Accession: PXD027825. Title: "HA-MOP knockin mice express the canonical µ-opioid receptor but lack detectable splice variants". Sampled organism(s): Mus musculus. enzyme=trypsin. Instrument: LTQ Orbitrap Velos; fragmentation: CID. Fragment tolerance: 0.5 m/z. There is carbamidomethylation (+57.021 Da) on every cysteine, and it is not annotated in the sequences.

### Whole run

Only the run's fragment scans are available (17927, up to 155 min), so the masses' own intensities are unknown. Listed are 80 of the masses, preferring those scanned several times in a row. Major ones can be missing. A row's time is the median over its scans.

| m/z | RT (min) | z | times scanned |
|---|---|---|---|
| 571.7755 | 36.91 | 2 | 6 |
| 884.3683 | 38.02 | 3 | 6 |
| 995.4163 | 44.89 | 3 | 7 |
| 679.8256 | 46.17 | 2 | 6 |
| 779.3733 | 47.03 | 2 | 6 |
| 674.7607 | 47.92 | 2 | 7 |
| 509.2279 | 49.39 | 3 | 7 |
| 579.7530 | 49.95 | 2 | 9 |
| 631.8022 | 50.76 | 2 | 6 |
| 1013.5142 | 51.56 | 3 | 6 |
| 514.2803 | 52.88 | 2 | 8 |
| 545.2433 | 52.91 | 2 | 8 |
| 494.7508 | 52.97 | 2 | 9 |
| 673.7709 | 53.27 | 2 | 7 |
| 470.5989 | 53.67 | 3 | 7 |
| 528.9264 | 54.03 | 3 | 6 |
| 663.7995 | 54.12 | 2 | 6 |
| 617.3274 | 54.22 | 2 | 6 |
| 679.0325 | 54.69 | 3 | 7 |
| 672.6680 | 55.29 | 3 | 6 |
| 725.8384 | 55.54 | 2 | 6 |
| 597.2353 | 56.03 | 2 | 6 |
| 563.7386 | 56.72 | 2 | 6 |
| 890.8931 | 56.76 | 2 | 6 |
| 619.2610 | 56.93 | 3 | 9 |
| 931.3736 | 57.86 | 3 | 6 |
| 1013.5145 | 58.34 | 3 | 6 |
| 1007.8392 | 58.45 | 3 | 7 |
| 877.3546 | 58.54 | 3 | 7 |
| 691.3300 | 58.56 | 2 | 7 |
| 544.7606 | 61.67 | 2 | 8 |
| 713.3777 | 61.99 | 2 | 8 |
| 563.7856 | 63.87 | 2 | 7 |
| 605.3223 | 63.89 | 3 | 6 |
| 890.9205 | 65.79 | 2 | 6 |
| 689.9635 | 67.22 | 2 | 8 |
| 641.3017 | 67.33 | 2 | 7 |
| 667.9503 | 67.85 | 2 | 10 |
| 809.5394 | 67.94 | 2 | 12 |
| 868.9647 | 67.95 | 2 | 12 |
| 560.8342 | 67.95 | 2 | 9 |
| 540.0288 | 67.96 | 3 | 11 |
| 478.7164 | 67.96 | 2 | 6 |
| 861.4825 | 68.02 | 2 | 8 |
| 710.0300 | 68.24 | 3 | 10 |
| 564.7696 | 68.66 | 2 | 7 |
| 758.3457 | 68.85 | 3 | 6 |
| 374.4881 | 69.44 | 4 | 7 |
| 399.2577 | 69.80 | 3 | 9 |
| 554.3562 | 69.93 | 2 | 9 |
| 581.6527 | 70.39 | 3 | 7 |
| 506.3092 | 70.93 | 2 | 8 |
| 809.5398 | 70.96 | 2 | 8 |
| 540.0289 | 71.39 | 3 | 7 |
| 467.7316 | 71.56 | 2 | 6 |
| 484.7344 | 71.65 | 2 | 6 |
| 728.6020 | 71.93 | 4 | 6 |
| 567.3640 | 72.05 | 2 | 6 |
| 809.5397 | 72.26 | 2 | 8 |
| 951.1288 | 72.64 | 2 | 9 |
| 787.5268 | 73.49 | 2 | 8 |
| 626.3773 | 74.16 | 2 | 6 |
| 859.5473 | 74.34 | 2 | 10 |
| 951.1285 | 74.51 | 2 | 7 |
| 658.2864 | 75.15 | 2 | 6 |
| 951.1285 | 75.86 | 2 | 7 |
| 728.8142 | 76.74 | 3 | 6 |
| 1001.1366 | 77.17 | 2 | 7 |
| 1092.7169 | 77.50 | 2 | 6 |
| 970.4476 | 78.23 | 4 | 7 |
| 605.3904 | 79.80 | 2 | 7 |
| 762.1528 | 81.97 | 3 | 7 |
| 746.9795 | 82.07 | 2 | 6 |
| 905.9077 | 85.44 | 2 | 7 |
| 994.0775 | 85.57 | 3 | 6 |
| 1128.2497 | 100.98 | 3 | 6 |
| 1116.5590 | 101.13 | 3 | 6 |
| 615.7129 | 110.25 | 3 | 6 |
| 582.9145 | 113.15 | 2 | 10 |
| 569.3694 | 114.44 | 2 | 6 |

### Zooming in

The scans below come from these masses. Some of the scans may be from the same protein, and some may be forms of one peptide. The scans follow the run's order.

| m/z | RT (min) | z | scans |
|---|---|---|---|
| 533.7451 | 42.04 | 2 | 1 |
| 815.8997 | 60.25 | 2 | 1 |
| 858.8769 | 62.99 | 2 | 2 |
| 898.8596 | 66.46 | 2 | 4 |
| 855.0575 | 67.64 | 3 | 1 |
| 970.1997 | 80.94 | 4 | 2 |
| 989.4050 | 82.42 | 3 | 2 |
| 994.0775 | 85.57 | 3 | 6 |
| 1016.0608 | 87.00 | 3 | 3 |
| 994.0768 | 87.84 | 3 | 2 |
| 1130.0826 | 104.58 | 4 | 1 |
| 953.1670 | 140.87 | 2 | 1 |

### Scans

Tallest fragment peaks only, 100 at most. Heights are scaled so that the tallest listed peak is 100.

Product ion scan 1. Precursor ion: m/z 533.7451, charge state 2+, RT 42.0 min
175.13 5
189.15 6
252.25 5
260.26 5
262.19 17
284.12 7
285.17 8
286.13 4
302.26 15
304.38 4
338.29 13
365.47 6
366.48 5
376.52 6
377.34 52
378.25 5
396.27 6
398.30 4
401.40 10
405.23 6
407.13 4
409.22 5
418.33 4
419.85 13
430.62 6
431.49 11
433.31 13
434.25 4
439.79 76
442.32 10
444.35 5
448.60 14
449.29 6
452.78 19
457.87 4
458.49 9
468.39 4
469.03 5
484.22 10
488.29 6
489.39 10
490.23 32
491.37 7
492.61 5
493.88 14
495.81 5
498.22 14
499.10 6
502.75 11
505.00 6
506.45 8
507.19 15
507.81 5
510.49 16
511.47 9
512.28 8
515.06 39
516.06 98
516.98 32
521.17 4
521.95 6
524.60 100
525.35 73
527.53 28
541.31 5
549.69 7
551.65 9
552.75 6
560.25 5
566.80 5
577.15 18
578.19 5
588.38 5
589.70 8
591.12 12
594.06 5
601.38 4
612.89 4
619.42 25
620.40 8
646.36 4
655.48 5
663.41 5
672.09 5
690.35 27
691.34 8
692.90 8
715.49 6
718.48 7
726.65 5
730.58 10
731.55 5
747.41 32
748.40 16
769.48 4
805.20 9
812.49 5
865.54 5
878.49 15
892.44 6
Candidates, best first:
1. TCGEELTTR: 99%
Fragment ions:
m/z 524.60: parent-H2O++
m/z 377.34: y3
m/z 490.23: y4
m/z 690.35: b6
m/z 619.42: y5
m/z 577.15: b5
m/z 262.19: b2
m/z 620.40: y5 iso1
m/z 691.34: b6 iso1
m/z 491.37: y4 iso1
m/z 892.44: b8
m/z 578.19: b5 iso1
m/z 378.25: y3 iso1
m/z 175.13: y1
m/z 601.38: y5-H2O

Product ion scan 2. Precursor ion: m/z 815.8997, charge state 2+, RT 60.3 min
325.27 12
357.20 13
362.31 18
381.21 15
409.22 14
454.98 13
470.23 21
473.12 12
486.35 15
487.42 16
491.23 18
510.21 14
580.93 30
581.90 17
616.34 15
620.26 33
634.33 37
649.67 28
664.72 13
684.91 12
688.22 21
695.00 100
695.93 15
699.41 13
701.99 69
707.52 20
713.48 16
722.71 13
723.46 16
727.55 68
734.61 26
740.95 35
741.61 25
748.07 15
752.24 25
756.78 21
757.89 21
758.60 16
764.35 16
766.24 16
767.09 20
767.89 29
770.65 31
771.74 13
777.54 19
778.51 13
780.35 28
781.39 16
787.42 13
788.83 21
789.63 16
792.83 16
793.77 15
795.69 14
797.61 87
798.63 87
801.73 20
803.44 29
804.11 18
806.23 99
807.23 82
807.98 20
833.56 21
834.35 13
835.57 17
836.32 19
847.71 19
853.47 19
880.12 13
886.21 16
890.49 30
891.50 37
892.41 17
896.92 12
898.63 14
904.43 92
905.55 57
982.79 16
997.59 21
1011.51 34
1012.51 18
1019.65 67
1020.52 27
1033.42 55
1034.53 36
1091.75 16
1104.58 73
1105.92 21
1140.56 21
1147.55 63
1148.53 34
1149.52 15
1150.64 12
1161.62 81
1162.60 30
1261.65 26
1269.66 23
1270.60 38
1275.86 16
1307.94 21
Candidates, best first: no peptide assigned

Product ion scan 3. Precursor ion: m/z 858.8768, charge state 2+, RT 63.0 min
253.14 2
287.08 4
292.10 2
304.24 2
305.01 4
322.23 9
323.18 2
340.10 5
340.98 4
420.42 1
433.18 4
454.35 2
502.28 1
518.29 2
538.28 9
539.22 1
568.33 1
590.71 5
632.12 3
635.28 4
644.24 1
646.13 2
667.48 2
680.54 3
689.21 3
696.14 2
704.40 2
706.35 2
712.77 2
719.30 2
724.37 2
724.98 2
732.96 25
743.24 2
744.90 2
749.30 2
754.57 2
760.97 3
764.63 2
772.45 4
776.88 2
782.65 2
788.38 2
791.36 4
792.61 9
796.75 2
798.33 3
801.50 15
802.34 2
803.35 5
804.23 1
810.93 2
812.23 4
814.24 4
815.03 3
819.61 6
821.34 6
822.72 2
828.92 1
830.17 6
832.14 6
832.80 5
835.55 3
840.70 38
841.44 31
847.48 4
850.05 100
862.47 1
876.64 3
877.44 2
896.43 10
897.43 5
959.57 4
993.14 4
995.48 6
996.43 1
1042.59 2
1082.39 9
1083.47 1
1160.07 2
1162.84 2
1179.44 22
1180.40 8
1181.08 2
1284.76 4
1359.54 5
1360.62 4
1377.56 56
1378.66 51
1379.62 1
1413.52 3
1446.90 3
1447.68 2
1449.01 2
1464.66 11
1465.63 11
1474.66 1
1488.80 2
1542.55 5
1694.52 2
Candidates, best first:
1. DHSPTPSVFNSDEER: 99%
Fragment ions:
m/z 850.05: parent-H2O++
m/z 1377.56: y12
m/z 1378.66: y12 iso1
m/z 732.96: y13++
m/z 1179.44: y10
m/z 801.50: y14++
m/z 1464.66: y13
m/z 1465.63: y13 iso1
m/z 896.43: y7
m/z 792.61: y14-H2O++
m/z 322.23: b3-H2O
m/z 1082.39: y9 or b10
m/z 538.28: b5
m/z 1180.40: y10 iso1
m/z 821.34: b8
m/z 995.48: y8
m/z 803.35: b8-H2O
m/z 897.43: y7 iso1
m/z 1359.54: y12-H2O
m/z 1542.55: b14
m/z 340.10: b3
m/z 433.18: y3
m/z 287.08: y2-NH3
m/z 1413.52: b13
m/z 749.30: y6
m/z 704.40: b7-H2O
m/z 253.14: b2
m/z 304.24: y2
m/z 539.22: b5 iso1
m/z 804.23: b8-H2O iso1
m/z 996.43: y8 iso1

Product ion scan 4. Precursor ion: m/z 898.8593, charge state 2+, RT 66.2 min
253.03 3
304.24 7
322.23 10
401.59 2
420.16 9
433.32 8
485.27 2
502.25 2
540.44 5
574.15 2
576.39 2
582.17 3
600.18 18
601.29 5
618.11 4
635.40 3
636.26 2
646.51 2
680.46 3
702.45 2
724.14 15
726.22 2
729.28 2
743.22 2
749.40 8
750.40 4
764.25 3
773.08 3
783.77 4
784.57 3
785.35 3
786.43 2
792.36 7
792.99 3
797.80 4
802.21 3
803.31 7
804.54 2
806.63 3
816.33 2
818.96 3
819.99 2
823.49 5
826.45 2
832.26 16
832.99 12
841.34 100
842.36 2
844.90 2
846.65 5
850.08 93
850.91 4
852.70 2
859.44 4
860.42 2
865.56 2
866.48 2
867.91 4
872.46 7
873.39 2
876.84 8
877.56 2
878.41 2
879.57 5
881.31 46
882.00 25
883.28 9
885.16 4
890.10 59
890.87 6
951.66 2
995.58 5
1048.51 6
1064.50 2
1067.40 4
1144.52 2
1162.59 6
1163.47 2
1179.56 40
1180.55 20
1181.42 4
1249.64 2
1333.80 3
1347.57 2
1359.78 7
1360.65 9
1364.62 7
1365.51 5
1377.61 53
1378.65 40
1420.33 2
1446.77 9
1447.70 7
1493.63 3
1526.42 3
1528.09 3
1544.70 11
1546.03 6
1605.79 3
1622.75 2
Candidates, best first: not identified

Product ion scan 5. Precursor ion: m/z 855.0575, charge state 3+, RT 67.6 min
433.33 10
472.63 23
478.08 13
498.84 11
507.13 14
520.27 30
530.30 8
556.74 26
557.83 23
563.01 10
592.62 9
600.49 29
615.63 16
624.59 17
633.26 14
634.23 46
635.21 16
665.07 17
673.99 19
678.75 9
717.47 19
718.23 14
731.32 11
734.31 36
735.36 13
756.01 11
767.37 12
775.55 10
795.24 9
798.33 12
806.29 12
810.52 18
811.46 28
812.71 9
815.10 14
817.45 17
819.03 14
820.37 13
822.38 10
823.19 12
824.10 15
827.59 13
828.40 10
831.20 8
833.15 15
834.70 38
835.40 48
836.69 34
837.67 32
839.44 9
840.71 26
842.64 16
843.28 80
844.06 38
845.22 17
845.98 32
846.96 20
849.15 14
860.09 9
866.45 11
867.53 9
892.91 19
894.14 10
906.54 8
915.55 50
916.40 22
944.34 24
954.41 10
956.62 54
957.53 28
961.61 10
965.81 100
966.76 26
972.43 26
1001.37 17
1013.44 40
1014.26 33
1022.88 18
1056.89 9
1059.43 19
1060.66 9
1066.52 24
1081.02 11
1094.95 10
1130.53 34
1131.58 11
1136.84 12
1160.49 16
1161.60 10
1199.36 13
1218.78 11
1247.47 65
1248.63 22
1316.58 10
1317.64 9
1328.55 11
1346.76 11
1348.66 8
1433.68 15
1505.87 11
Candidates, best first:
1. M(+15.99)SGE(-18.01)CAPNVSVSVSTSHTTISGGGSR: 80%
2. M(+15.99)S(-18.01)GECAPNVSVSVSTSHTTISGGGSR: 5%
Fragment ions for the leading candidate:
m/z 965.81: b19++ or y20++
m/z 1247.47: y13
m/z 915.55: b18++
m/z 835.40: y9
m/z 634.23: b6
m/z 1013.44: b20-H2O++ or b10-H2O
m/z 734.31: y8
m/z 1130.53: b11
m/z 520.27: y6
m/z 972.43: y10
m/z 944.34: b9
m/z 1248.63: y13 iso1
m/z 673.99: y14++
m/z 1059.43: y11
m/z 717.47: y15++
m/z 810.52: y17++
m/z 635.21: b6 iso1
m/z 1160.49: y12
m/z 1433.68: y15
m/z 633.26: y7
m/z 849.15: parent-H2O+++
m/z 735.36: y8 iso1
m/z 767.37: y16++
m/z 1131.58: b11 iso1
m/z 1081.02: y22++
m/z 1316.58: b13
m/z 1094.95: b22++
m/z 954.41: y10-H2O
m/z 433.33: y5
m/z 1161.60: y12 iso1
m/z 1317.64: b13 iso1
m/z 860.09: y18++

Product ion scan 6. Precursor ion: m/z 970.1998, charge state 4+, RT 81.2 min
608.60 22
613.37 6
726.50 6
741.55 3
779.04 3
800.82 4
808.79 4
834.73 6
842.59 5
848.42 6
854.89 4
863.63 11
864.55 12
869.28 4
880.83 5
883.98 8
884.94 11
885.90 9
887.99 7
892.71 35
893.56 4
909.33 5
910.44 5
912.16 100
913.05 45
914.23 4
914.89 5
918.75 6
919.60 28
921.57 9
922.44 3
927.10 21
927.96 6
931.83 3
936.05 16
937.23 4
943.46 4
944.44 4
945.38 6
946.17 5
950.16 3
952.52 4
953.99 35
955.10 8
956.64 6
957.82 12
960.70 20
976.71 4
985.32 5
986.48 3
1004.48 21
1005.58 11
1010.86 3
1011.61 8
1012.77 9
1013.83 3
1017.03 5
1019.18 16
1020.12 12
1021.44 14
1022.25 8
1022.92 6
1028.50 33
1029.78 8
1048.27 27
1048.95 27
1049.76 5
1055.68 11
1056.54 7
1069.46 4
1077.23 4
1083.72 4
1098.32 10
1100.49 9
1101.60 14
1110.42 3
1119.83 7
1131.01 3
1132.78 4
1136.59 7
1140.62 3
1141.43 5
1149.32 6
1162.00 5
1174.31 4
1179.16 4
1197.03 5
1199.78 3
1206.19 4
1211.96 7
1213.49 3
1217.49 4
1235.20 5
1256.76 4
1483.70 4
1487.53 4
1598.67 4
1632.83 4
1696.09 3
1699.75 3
Candidates, best first:
1. DLDENEVERPEEE(+14.02)NASANPPSGIEEEAAENGVAKPK: 15%
2. DLDENEVERPE(+14.02)EENASANPPSGIEEEAAENGVAKPK: 10%
3. DLDENEVERPEE(+14.02)ENASANPPSGIEEEAAENGVAKPK: 10%
Fragment ions for the leading candidate:
m/z 912.16: y18++
m/z 892.71: b15++
m/z 1028.50: b18++
m/z 1048.27: y21++
m/z 608.60: y18+++
m/z 927.10: y27+++ or b16-H2O++
m/z 1004.48: y20++
m/z 936.05: b16++
m/z 863.63: y17++
m/z 1100.49: b9
m/z 842.59: y8
m/z 1598.67: b13
m/z 944.44: b8
m/z 1140.62: y23++

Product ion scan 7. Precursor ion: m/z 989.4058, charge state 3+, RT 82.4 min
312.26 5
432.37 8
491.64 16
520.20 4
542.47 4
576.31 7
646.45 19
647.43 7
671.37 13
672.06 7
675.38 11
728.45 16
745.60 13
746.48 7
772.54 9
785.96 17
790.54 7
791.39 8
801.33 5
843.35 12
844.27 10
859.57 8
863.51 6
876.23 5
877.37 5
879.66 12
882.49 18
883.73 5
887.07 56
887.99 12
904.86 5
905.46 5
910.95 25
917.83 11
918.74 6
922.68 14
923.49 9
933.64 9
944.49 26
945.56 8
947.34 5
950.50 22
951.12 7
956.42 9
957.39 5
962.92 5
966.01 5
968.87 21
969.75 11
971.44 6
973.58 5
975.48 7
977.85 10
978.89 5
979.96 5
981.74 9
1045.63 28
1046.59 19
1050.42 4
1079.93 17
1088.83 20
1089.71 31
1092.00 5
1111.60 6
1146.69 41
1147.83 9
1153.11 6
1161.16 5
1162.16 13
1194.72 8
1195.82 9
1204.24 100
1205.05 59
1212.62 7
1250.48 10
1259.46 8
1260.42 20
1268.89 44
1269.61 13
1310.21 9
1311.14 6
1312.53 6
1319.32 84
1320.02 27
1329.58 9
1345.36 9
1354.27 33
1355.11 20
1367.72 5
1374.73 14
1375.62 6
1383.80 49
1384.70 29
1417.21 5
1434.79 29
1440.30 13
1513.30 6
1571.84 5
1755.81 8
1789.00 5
Candidates, best first:
1. VTETEDDSDSDSDDDEDDVHVTIGDIK: 99%
Fragment ions:
m/z 1204.24: y22++
m/z 1319.32: y24++
m/z 887.07: y16++
m/z 1383.80: y25++
m/z 1268.89: y23++
m/z 1146.69: y21++
m/z 1354.27: b25++
m/z 1045.63: y19++
m/z 944.49: y17++
m/z 1088.83: y20++
m/z 646.45: y6
m/z 882.49: y8
m/z 785.96: y14++
m/z 728.45: y13++ or y7-NH3
m/z 1374.73: y25-H2O++
m/z 745.60: y7
m/z 843.35: y15++
m/z 675.38: b6
m/z 956.42: y26+++
m/z 1310.21: y24-H2O++
m/z 981.74: y9
m/z 432.37: y4
m/z 746.48: y7 iso1
m/z 647.43: y6 iso1
m/z 1111.60: b20++
m/z 1161.16: b21++
m/z 312.26: b3-H2O

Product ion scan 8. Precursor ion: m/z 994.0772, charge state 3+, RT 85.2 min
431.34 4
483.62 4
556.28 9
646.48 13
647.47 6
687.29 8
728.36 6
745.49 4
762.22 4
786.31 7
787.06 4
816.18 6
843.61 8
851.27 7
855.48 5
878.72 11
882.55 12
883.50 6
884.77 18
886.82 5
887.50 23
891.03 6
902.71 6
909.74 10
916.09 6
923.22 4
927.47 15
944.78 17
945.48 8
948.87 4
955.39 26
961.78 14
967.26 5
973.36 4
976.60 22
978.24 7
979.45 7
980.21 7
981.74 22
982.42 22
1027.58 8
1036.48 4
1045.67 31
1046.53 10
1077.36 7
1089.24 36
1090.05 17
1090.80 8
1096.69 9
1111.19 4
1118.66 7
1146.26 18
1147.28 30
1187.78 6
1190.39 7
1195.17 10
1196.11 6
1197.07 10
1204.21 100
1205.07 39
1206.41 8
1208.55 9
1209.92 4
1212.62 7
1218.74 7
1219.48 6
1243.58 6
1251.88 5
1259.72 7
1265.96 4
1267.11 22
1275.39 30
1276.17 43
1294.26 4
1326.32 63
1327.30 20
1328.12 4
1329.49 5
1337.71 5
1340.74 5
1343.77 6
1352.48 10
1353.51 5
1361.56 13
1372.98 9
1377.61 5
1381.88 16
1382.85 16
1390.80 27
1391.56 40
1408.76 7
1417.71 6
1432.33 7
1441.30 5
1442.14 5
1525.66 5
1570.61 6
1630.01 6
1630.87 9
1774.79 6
Against scan 7, this peptide measures about 14.01 Da heavier. The peaks in common include scan 7's y9, y15++, y16++, y17++, y19++, y20++, y21++ and y22++. Shifted by that mass, divided by the ion's charge: scan 7's b20++ to 1118.66, y24++ to 1326.32, y25++ to 1390.80.
Candidates, best first:
1. VTETE(+14.02)DDSDSDSDDDEDDVHVTIGDIK: 80%
Fragment ions:
m/z 1204.21: y22++
m/z 1326.32: y24++
m/z 1089.24: y20++
m/z 1045.67: y19++
m/z 1275.39: b23++ or y23++
m/z 1390.80: y25++
m/z 981.74: y9
m/z 1146.26: y21++
m/z 944.78: y17++
m/z 927.47: y25+++
m/z 646.48: y6
m/z 882.55: y8
m/z 1195.17: y22-H2O++
m/z 1096.69: y10
m/z 1208.55: b11
m/z 556.28: b5-H2O
m/z 843.61: y15++
m/z 1218.74: b22++
m/z 1190.39: b11-H2O
m/z 1118.66: b20++
m/z 1417.71: b26++
m/z 647.47: y6 iso1
m/z 883.50: y8 iso1
m/z 1570.61: y14
m/z 886.82: y16++
m/z 1441.30: y26++
m/z 1340.74: y12
m/z 1525.66: b14
m/z 431.34: b4
m/z 745.49: y7

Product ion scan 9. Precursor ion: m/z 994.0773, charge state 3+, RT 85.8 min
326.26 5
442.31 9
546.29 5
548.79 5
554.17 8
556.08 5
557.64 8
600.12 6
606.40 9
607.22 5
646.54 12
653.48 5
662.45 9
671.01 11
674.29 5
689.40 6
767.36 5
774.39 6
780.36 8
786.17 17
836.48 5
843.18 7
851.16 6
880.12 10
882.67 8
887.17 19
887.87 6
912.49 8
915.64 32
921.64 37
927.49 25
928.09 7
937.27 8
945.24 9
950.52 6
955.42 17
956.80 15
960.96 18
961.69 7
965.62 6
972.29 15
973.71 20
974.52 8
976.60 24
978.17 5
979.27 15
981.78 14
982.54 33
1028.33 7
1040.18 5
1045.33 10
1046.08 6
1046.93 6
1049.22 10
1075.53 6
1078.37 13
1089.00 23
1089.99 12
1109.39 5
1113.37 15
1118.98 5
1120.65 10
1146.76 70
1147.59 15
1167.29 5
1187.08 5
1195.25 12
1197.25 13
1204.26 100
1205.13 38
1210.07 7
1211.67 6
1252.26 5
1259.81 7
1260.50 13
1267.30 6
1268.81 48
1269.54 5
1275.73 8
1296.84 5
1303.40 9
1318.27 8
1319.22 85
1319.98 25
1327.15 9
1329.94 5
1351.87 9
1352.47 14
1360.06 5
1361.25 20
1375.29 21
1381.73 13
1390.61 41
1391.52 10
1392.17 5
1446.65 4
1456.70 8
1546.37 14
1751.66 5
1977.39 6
Compared with scan 7, this peptide measures about 14.01 Da heavier. Shared peaks include scan 7's y14++, y16++, y19++, y20++, y21++, y22++, y23++ and y24++. Shifted by that mass, divided by the ion's charge: scan 7's b6 to 689.40, b25++ to 1361.25, y25++ to 1390.61.
Candidates, best first:
1. VTE(+14.02)TEDDSDSDSDDDEDDVHVTIGDIK: 80%
2. VTETE(+14.02)DDSDSDSDDDEDDVHVTIGDIK: 5%
Fragment ions for the leading candidate:
m/z 1204.26: y22++
m/z 1319.22: y24++
m/z 1146.76: y21++
m/z 1268.81: y23++
m/z 1390.61: y25++
m/z 921.64: y25-H2O+++
m/z 927.49: y25+++
m/z 1089.00: y20++
m/z 1361.25: b25++
m/z 887.17: y16++
m/z 786.17: y14++
m/z 981.78: y9
m/z 1381.73: y25-H2O++
m/z 646.54: y6
m/z 671.01: y12++
m/z 1045.33: y19++
m/z 1303.40: b24++
m/z 606.40: y11++
m/z 882.67: y8
m/z 1211.67: y11
m/z 689.40: b6
m/z 1075.53: b10-H2O
m/z 548.79: y10++
m/z 326.26: b3-H2O
m/z 1109.39: b20-H2O++
m/z 546.29: a5
m/z 1751.66: b16-H2O

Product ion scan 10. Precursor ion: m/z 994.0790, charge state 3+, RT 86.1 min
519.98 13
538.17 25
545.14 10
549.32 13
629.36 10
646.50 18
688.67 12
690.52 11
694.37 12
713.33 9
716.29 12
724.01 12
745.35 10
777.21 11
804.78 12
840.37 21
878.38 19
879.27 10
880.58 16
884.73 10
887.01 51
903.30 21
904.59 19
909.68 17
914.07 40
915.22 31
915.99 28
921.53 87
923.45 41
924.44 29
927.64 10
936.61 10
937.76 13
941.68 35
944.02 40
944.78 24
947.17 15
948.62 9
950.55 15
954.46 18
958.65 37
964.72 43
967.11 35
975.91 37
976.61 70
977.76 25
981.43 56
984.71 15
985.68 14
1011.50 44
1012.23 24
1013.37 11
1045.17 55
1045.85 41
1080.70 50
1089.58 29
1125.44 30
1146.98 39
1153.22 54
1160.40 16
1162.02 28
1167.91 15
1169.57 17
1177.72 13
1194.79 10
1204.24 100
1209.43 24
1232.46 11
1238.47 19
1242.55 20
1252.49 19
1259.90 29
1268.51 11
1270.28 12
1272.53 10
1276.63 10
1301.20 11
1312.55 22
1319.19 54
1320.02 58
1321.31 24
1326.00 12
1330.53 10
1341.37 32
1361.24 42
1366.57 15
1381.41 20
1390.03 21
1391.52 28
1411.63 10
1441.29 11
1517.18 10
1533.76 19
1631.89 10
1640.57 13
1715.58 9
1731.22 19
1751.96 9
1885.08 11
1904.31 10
Compared with scan 7, this peptide measures about 14.02 Da heavier. Shared peaks include scan 7's y6, y7, y9, y16++, y19++, y22++, y23++ and y24++. Moved by the same mass, divided by the ion's charge: scan 7's b21++ to 1167.91, b25++ to 1361.24.
Candidates, best first:
1. VTE(+14.02)TEDDSDSDSDDDEDDVHVTIGDIK: 60%
2. VTETE(+14.02)DDSDSDSDDDEDDVHVTIGDIK: 15%
3. VTETEDD(+14.02)SDSDSDDDEDDVHVTIGDIK: 5%
Fragment ions for the leading candidate:
m/z 1204.24: y22++
m/z 981.43: y9
m/z 1045.17: y19++
m/z 1319.19: y24++
m/z 887.01: y16++
m/z 1361.24: b25++
m/z 646.50: y6
m/z 1167.91: b21++
m/z 1640.57: b15
m/z 1441.29: y26++
m/z 1268.51: y23++
m/z 745.35: y7
m/z 927.64: y25+++
m/z 545.14: y5
m/z 629.36: y6-NH3

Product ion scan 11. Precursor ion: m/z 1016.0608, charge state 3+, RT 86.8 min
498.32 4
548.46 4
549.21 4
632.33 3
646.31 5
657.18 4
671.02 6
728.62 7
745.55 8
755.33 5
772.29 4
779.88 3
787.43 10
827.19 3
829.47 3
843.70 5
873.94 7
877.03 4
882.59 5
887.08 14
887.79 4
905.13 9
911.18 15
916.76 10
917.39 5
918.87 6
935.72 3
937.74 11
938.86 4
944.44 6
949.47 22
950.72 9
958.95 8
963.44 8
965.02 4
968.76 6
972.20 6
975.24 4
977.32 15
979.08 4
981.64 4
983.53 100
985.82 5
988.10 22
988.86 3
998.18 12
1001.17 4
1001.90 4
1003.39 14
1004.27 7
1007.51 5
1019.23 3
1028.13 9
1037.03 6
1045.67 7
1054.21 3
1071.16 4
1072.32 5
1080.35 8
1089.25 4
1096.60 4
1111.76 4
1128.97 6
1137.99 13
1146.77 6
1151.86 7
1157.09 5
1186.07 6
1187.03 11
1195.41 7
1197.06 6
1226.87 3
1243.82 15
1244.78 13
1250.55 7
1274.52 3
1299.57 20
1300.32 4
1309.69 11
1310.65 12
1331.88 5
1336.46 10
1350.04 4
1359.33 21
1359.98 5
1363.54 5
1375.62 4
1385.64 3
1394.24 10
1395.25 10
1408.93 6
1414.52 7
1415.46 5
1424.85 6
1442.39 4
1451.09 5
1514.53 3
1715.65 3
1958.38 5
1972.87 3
Against scan 7, this peptide measures about 79.97 Da heavier. The peaks in common include that scan's y6, y7, y8, y9, y16++, y17++ and y19++. Shifted by that mass, divided by the ion's charge: scan 7's b25++ to 1394.24, y20++ to 1128.97, y22++ to 1243.82, y24++ to 1359.33.
Candidates, best first:
1. VTETEDDS(+79.97)DSDSDDDEDDVHVTIGDIK: 70%
2. VTET(+79.97)EDDSDSDSDDDEDDVHVTIGDIK: 10%
3. VTETEDDSDS(+79.97)DSDDDEDDVHVTIGDIK: 10%
Fragment ions for the leading candidate:
m/z 983.53: parent-H3PO4+++
m/z 988.10: y18++
m/z 949.47: y25+++
m/z 1359.33: y24++
m/z 1243.82: y22++
m/z 887.08: y16++
m/z 787.43: b14-H2O++
m/z 1336.46: b24++
m/z 1394.24: b25++
m/z 745.55: y7
m/z 1045.67: y19++
m/z 1128.97: y20++
m/z 944.44: y17++
m/z 646.31: y6
m/z 1072.32: b9
m/z 882.59: y8
m/z 1096.60: y10
m/z 772.29: b7-H2O
m/z 981.64: y9
m/z 1274.52: b11

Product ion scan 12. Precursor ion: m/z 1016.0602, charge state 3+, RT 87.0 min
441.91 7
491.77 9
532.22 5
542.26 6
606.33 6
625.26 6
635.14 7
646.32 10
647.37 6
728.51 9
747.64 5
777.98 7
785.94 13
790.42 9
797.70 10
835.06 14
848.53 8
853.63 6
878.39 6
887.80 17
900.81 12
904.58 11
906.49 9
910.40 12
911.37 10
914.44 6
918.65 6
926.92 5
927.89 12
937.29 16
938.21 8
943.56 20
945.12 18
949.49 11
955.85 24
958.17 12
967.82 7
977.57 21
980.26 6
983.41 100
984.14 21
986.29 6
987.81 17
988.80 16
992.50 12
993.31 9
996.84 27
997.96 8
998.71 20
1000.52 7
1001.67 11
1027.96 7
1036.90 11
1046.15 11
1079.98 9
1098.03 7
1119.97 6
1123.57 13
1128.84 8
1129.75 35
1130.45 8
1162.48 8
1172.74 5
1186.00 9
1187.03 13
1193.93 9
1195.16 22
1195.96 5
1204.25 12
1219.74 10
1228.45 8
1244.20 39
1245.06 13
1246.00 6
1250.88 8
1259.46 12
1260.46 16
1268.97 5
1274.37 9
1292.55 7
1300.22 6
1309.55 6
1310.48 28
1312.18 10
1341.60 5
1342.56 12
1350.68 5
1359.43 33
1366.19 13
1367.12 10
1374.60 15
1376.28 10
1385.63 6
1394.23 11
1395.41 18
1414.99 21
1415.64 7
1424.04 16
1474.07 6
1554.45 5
Candidates, best first:
1. VTETEDDSDSDS(+79.97)DDDEDDVHVTIGDIK: 45%
2. VTETEDDSDS(+79.97)DSDDDEDDVHVTIGDIK: 30%
3. VTETEDDS(+79.97)DSDSDDDEDDVHVTIGDIK: 20%
Fragment ions for the leading candidate:
m/z 983.41: parent-H3PO4+++
m/z 1244.20: y22++
m/z 1359.43: y24++
m/z 1195.16: y22-H3PO4++
m/z 1374.60: y25-H3PO4++
m/z 785.94: y14++
m/z 1259.46: y23-H3PO4++ or b23-H3PO4++
m/z 992.50: b9
m/z 1394.23: b25++
m/z 646.32: y6
m/z 993.31: b9 iso1
m/z 728.51: y13++ or y7-NH3
m/z 790.42: b7
m/z 1079.98: y20-H3PO4++
m/z 1128.84: y20++
m/z 1027.96: y18++
m/z 441.91: y8++
m/z 1474.07: y26++
m/z 606.33: y11++
m/z 542.26: b5-H2O

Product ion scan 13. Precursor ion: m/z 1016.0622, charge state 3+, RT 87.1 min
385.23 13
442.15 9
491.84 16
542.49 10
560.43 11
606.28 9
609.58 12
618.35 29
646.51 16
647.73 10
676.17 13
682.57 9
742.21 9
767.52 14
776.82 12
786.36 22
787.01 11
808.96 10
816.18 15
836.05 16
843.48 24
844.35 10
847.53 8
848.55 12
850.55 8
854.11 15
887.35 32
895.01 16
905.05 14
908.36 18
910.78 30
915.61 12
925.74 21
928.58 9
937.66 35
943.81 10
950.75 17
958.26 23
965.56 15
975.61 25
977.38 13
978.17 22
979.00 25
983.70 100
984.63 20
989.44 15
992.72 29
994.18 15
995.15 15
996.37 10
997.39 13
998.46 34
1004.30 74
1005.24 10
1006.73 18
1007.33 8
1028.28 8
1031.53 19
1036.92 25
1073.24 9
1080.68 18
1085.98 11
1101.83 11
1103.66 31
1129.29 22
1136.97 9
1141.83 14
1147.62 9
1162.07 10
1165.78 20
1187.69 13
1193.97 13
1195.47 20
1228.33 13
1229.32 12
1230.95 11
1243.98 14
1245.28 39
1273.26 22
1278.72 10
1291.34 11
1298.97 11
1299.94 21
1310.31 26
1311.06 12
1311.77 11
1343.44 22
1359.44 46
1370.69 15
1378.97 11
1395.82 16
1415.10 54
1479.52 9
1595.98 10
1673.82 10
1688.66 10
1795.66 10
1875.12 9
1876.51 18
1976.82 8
Compared with scan 7, this peptide measures about 79.97 Da heavier. Shared peaks include that scan's y6, y14++, y15++ and y16++. Shifted by that mass, divided by the ion's charge: scan 7's y20++ to 1129.29, y22++ to 1243.98, y24++ to 1359.44.
Candidates, best first:
1. VTETEDDSDS(+79.97)DSDDDEDDVHVTIGDIK: 70%
2. VTETEDDSDSDS(+79.97)DDDEDDVHVTIGDIK: 15%
Fragment ions for the leading candidate:
m/z 983.70: parent-H3PO4+++
m/z 1359.44: y24++
m/z 887.35: y16++
m/z 979.00: y18-H3PO4++
m/z 843.48: y15++
m/z 1129.29: y20++
m/z 786.36: y14++
m/z 1343.44: b12-H2O
m/z 646.51: y6
m/z 854.11: b15++
m/z 1243.98: y22++
m/z 560.43: b5
m/z 1028.28: y18++

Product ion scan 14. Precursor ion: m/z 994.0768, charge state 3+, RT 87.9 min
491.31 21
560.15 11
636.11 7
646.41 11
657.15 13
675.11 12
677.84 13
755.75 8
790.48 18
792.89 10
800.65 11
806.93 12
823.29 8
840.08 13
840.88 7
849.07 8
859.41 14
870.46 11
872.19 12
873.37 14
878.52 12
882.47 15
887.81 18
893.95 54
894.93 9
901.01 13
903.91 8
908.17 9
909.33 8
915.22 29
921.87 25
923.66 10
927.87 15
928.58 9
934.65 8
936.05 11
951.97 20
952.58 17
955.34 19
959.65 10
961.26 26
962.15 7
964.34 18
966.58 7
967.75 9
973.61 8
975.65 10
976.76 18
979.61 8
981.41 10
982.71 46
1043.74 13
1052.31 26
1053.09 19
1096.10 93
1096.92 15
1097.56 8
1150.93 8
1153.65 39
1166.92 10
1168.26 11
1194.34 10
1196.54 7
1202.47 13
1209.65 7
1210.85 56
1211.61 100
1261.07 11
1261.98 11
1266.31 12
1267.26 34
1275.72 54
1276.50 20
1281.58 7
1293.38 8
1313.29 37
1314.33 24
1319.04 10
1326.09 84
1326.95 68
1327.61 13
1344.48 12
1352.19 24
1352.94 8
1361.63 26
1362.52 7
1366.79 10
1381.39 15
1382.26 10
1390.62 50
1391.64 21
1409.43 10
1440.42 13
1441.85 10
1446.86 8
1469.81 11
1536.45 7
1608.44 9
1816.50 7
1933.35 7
Relative to scan 7, the neutral mass is about 14.01 Da heavier. Shared peaks include scan 7's b6, y6, y8 and y9. Moved by the same mass, divided by the ion's charge: that scan's b21++ to 1168.26, y14++ to 792.89, y16++ to 893.95, y19++ to 1052.31, y20++ to 1096.10.
Candidates, best first:
1. VTETEDDSDSDSDDDE(+14.02)DDVHVTIGDIK: 70%
2. VTETEDDSDSDSDDDED(+14.02)DVHVTIGDIK: 10%
3. VTETEDDSDSDSDDDEDD(+14.02)VHVTIGDIK: 5%
Fragment ions for the leading candidate:
m/z 1211.61: y11
m/z 1096.10: y20++
m/z 1326.09: y24++
m/z 1210.85: y22++
m/z 1275.72: y23++
m/z 893.95: y16++
m/z 1390.62: y25++
m/z 1153.65: y21++
m/z 961.26: y26+++
m/z 1052.31: y19++
m/z 1352.19: b25-H2O++
m/z 790.48: b7
m/z 882.47: y8
m/z 859.41: b8-H2O
m/z 677.84: y12++
m/z 675.11: b6
m/z 1469.81: y13
m/z 1168.26: b21++
m/z 560.15: b5
m/z 646.41: y6
m/z 1194.34: b11
m/z 981.41: y9
m/z 792.89: y14++
m/z 1209.65: b22-H2O++
m/z 1281.58: b12

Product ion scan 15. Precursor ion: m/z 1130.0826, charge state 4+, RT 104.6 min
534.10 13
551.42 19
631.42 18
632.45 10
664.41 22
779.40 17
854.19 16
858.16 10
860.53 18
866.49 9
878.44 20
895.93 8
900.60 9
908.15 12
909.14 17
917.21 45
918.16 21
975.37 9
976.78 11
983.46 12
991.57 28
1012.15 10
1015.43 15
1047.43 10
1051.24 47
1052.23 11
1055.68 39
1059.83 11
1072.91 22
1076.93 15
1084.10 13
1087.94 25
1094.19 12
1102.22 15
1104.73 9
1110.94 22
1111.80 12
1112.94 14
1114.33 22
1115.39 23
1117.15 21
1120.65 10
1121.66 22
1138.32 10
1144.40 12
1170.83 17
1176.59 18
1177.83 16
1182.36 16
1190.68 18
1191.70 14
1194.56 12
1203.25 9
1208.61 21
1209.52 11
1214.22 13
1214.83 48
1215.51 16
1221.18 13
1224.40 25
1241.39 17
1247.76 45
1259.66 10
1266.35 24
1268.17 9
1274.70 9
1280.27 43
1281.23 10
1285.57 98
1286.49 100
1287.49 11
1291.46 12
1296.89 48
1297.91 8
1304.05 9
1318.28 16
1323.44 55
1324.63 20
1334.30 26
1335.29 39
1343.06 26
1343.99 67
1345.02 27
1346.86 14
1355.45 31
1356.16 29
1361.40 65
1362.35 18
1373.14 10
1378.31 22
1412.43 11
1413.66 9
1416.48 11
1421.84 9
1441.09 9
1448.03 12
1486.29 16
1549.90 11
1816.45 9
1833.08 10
Candidates, best first: no confident match

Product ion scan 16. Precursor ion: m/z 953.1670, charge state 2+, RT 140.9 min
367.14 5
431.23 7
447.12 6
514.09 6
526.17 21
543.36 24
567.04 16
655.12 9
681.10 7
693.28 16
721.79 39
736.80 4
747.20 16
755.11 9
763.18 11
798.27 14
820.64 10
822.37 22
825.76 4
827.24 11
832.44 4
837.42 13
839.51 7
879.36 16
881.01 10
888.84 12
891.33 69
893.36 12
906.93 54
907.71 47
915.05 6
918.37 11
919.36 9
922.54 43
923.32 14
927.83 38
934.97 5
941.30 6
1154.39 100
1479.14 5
Candidates, best first: unassigned

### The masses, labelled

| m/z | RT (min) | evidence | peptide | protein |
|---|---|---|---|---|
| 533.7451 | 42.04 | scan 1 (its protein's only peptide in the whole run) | TCGEELTTR | Tmtc2 (rests on one peptide) |
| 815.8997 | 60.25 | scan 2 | unknown | - |
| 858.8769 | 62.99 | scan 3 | DHSPTPSVFNSDEER | Fip1l1 |
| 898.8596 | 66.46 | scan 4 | unknown | - |
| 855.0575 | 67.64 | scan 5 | M(+15.99)SGE(-18.01)CAPNVSVSVSTSHTTISGGGSR (site uncertain) | KRT1 of Homo sapiens (or a close relative), a contaminant |
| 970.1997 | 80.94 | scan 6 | DLDENEVERPEEE(+14.02)NASANPPSGIEEEAAENGVAKPK (only a guess) | Fip1l1, if the peptide is right |
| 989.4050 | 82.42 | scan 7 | VTETEDDSDSDSDDDEDDVHVTIGDIK | Fip1l1 |
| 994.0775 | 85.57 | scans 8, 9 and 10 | VTETE(+14.02)DDSDSDSDDDEDDVHVTIGDIK (uncertain) | Fip1l1, if the peptide is right |
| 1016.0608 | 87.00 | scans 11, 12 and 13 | VTETEDDS(+79.97)DSDSDDDEDDVHVTIGDIK (site uncertain) | Fip1l1 |
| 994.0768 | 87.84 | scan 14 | VTETEDDSDSDSDDDE(+14.02)DDVHVTIGDIK (site uncertain) | Fip1l1 |
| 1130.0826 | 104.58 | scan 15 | unknown | - |
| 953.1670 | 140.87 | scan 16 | unknown | - |

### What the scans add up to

- Scans 3, 7, 9, 11, 12 and 14: 2 peptides of Pre-mRNA 3'-end-processing factor FIP1 (Fip1l1, Q9D824). These scans cover residues 77-103 and 477-491 of its 581 residues. Scans 6, 8, 10 and 13 may belong here too.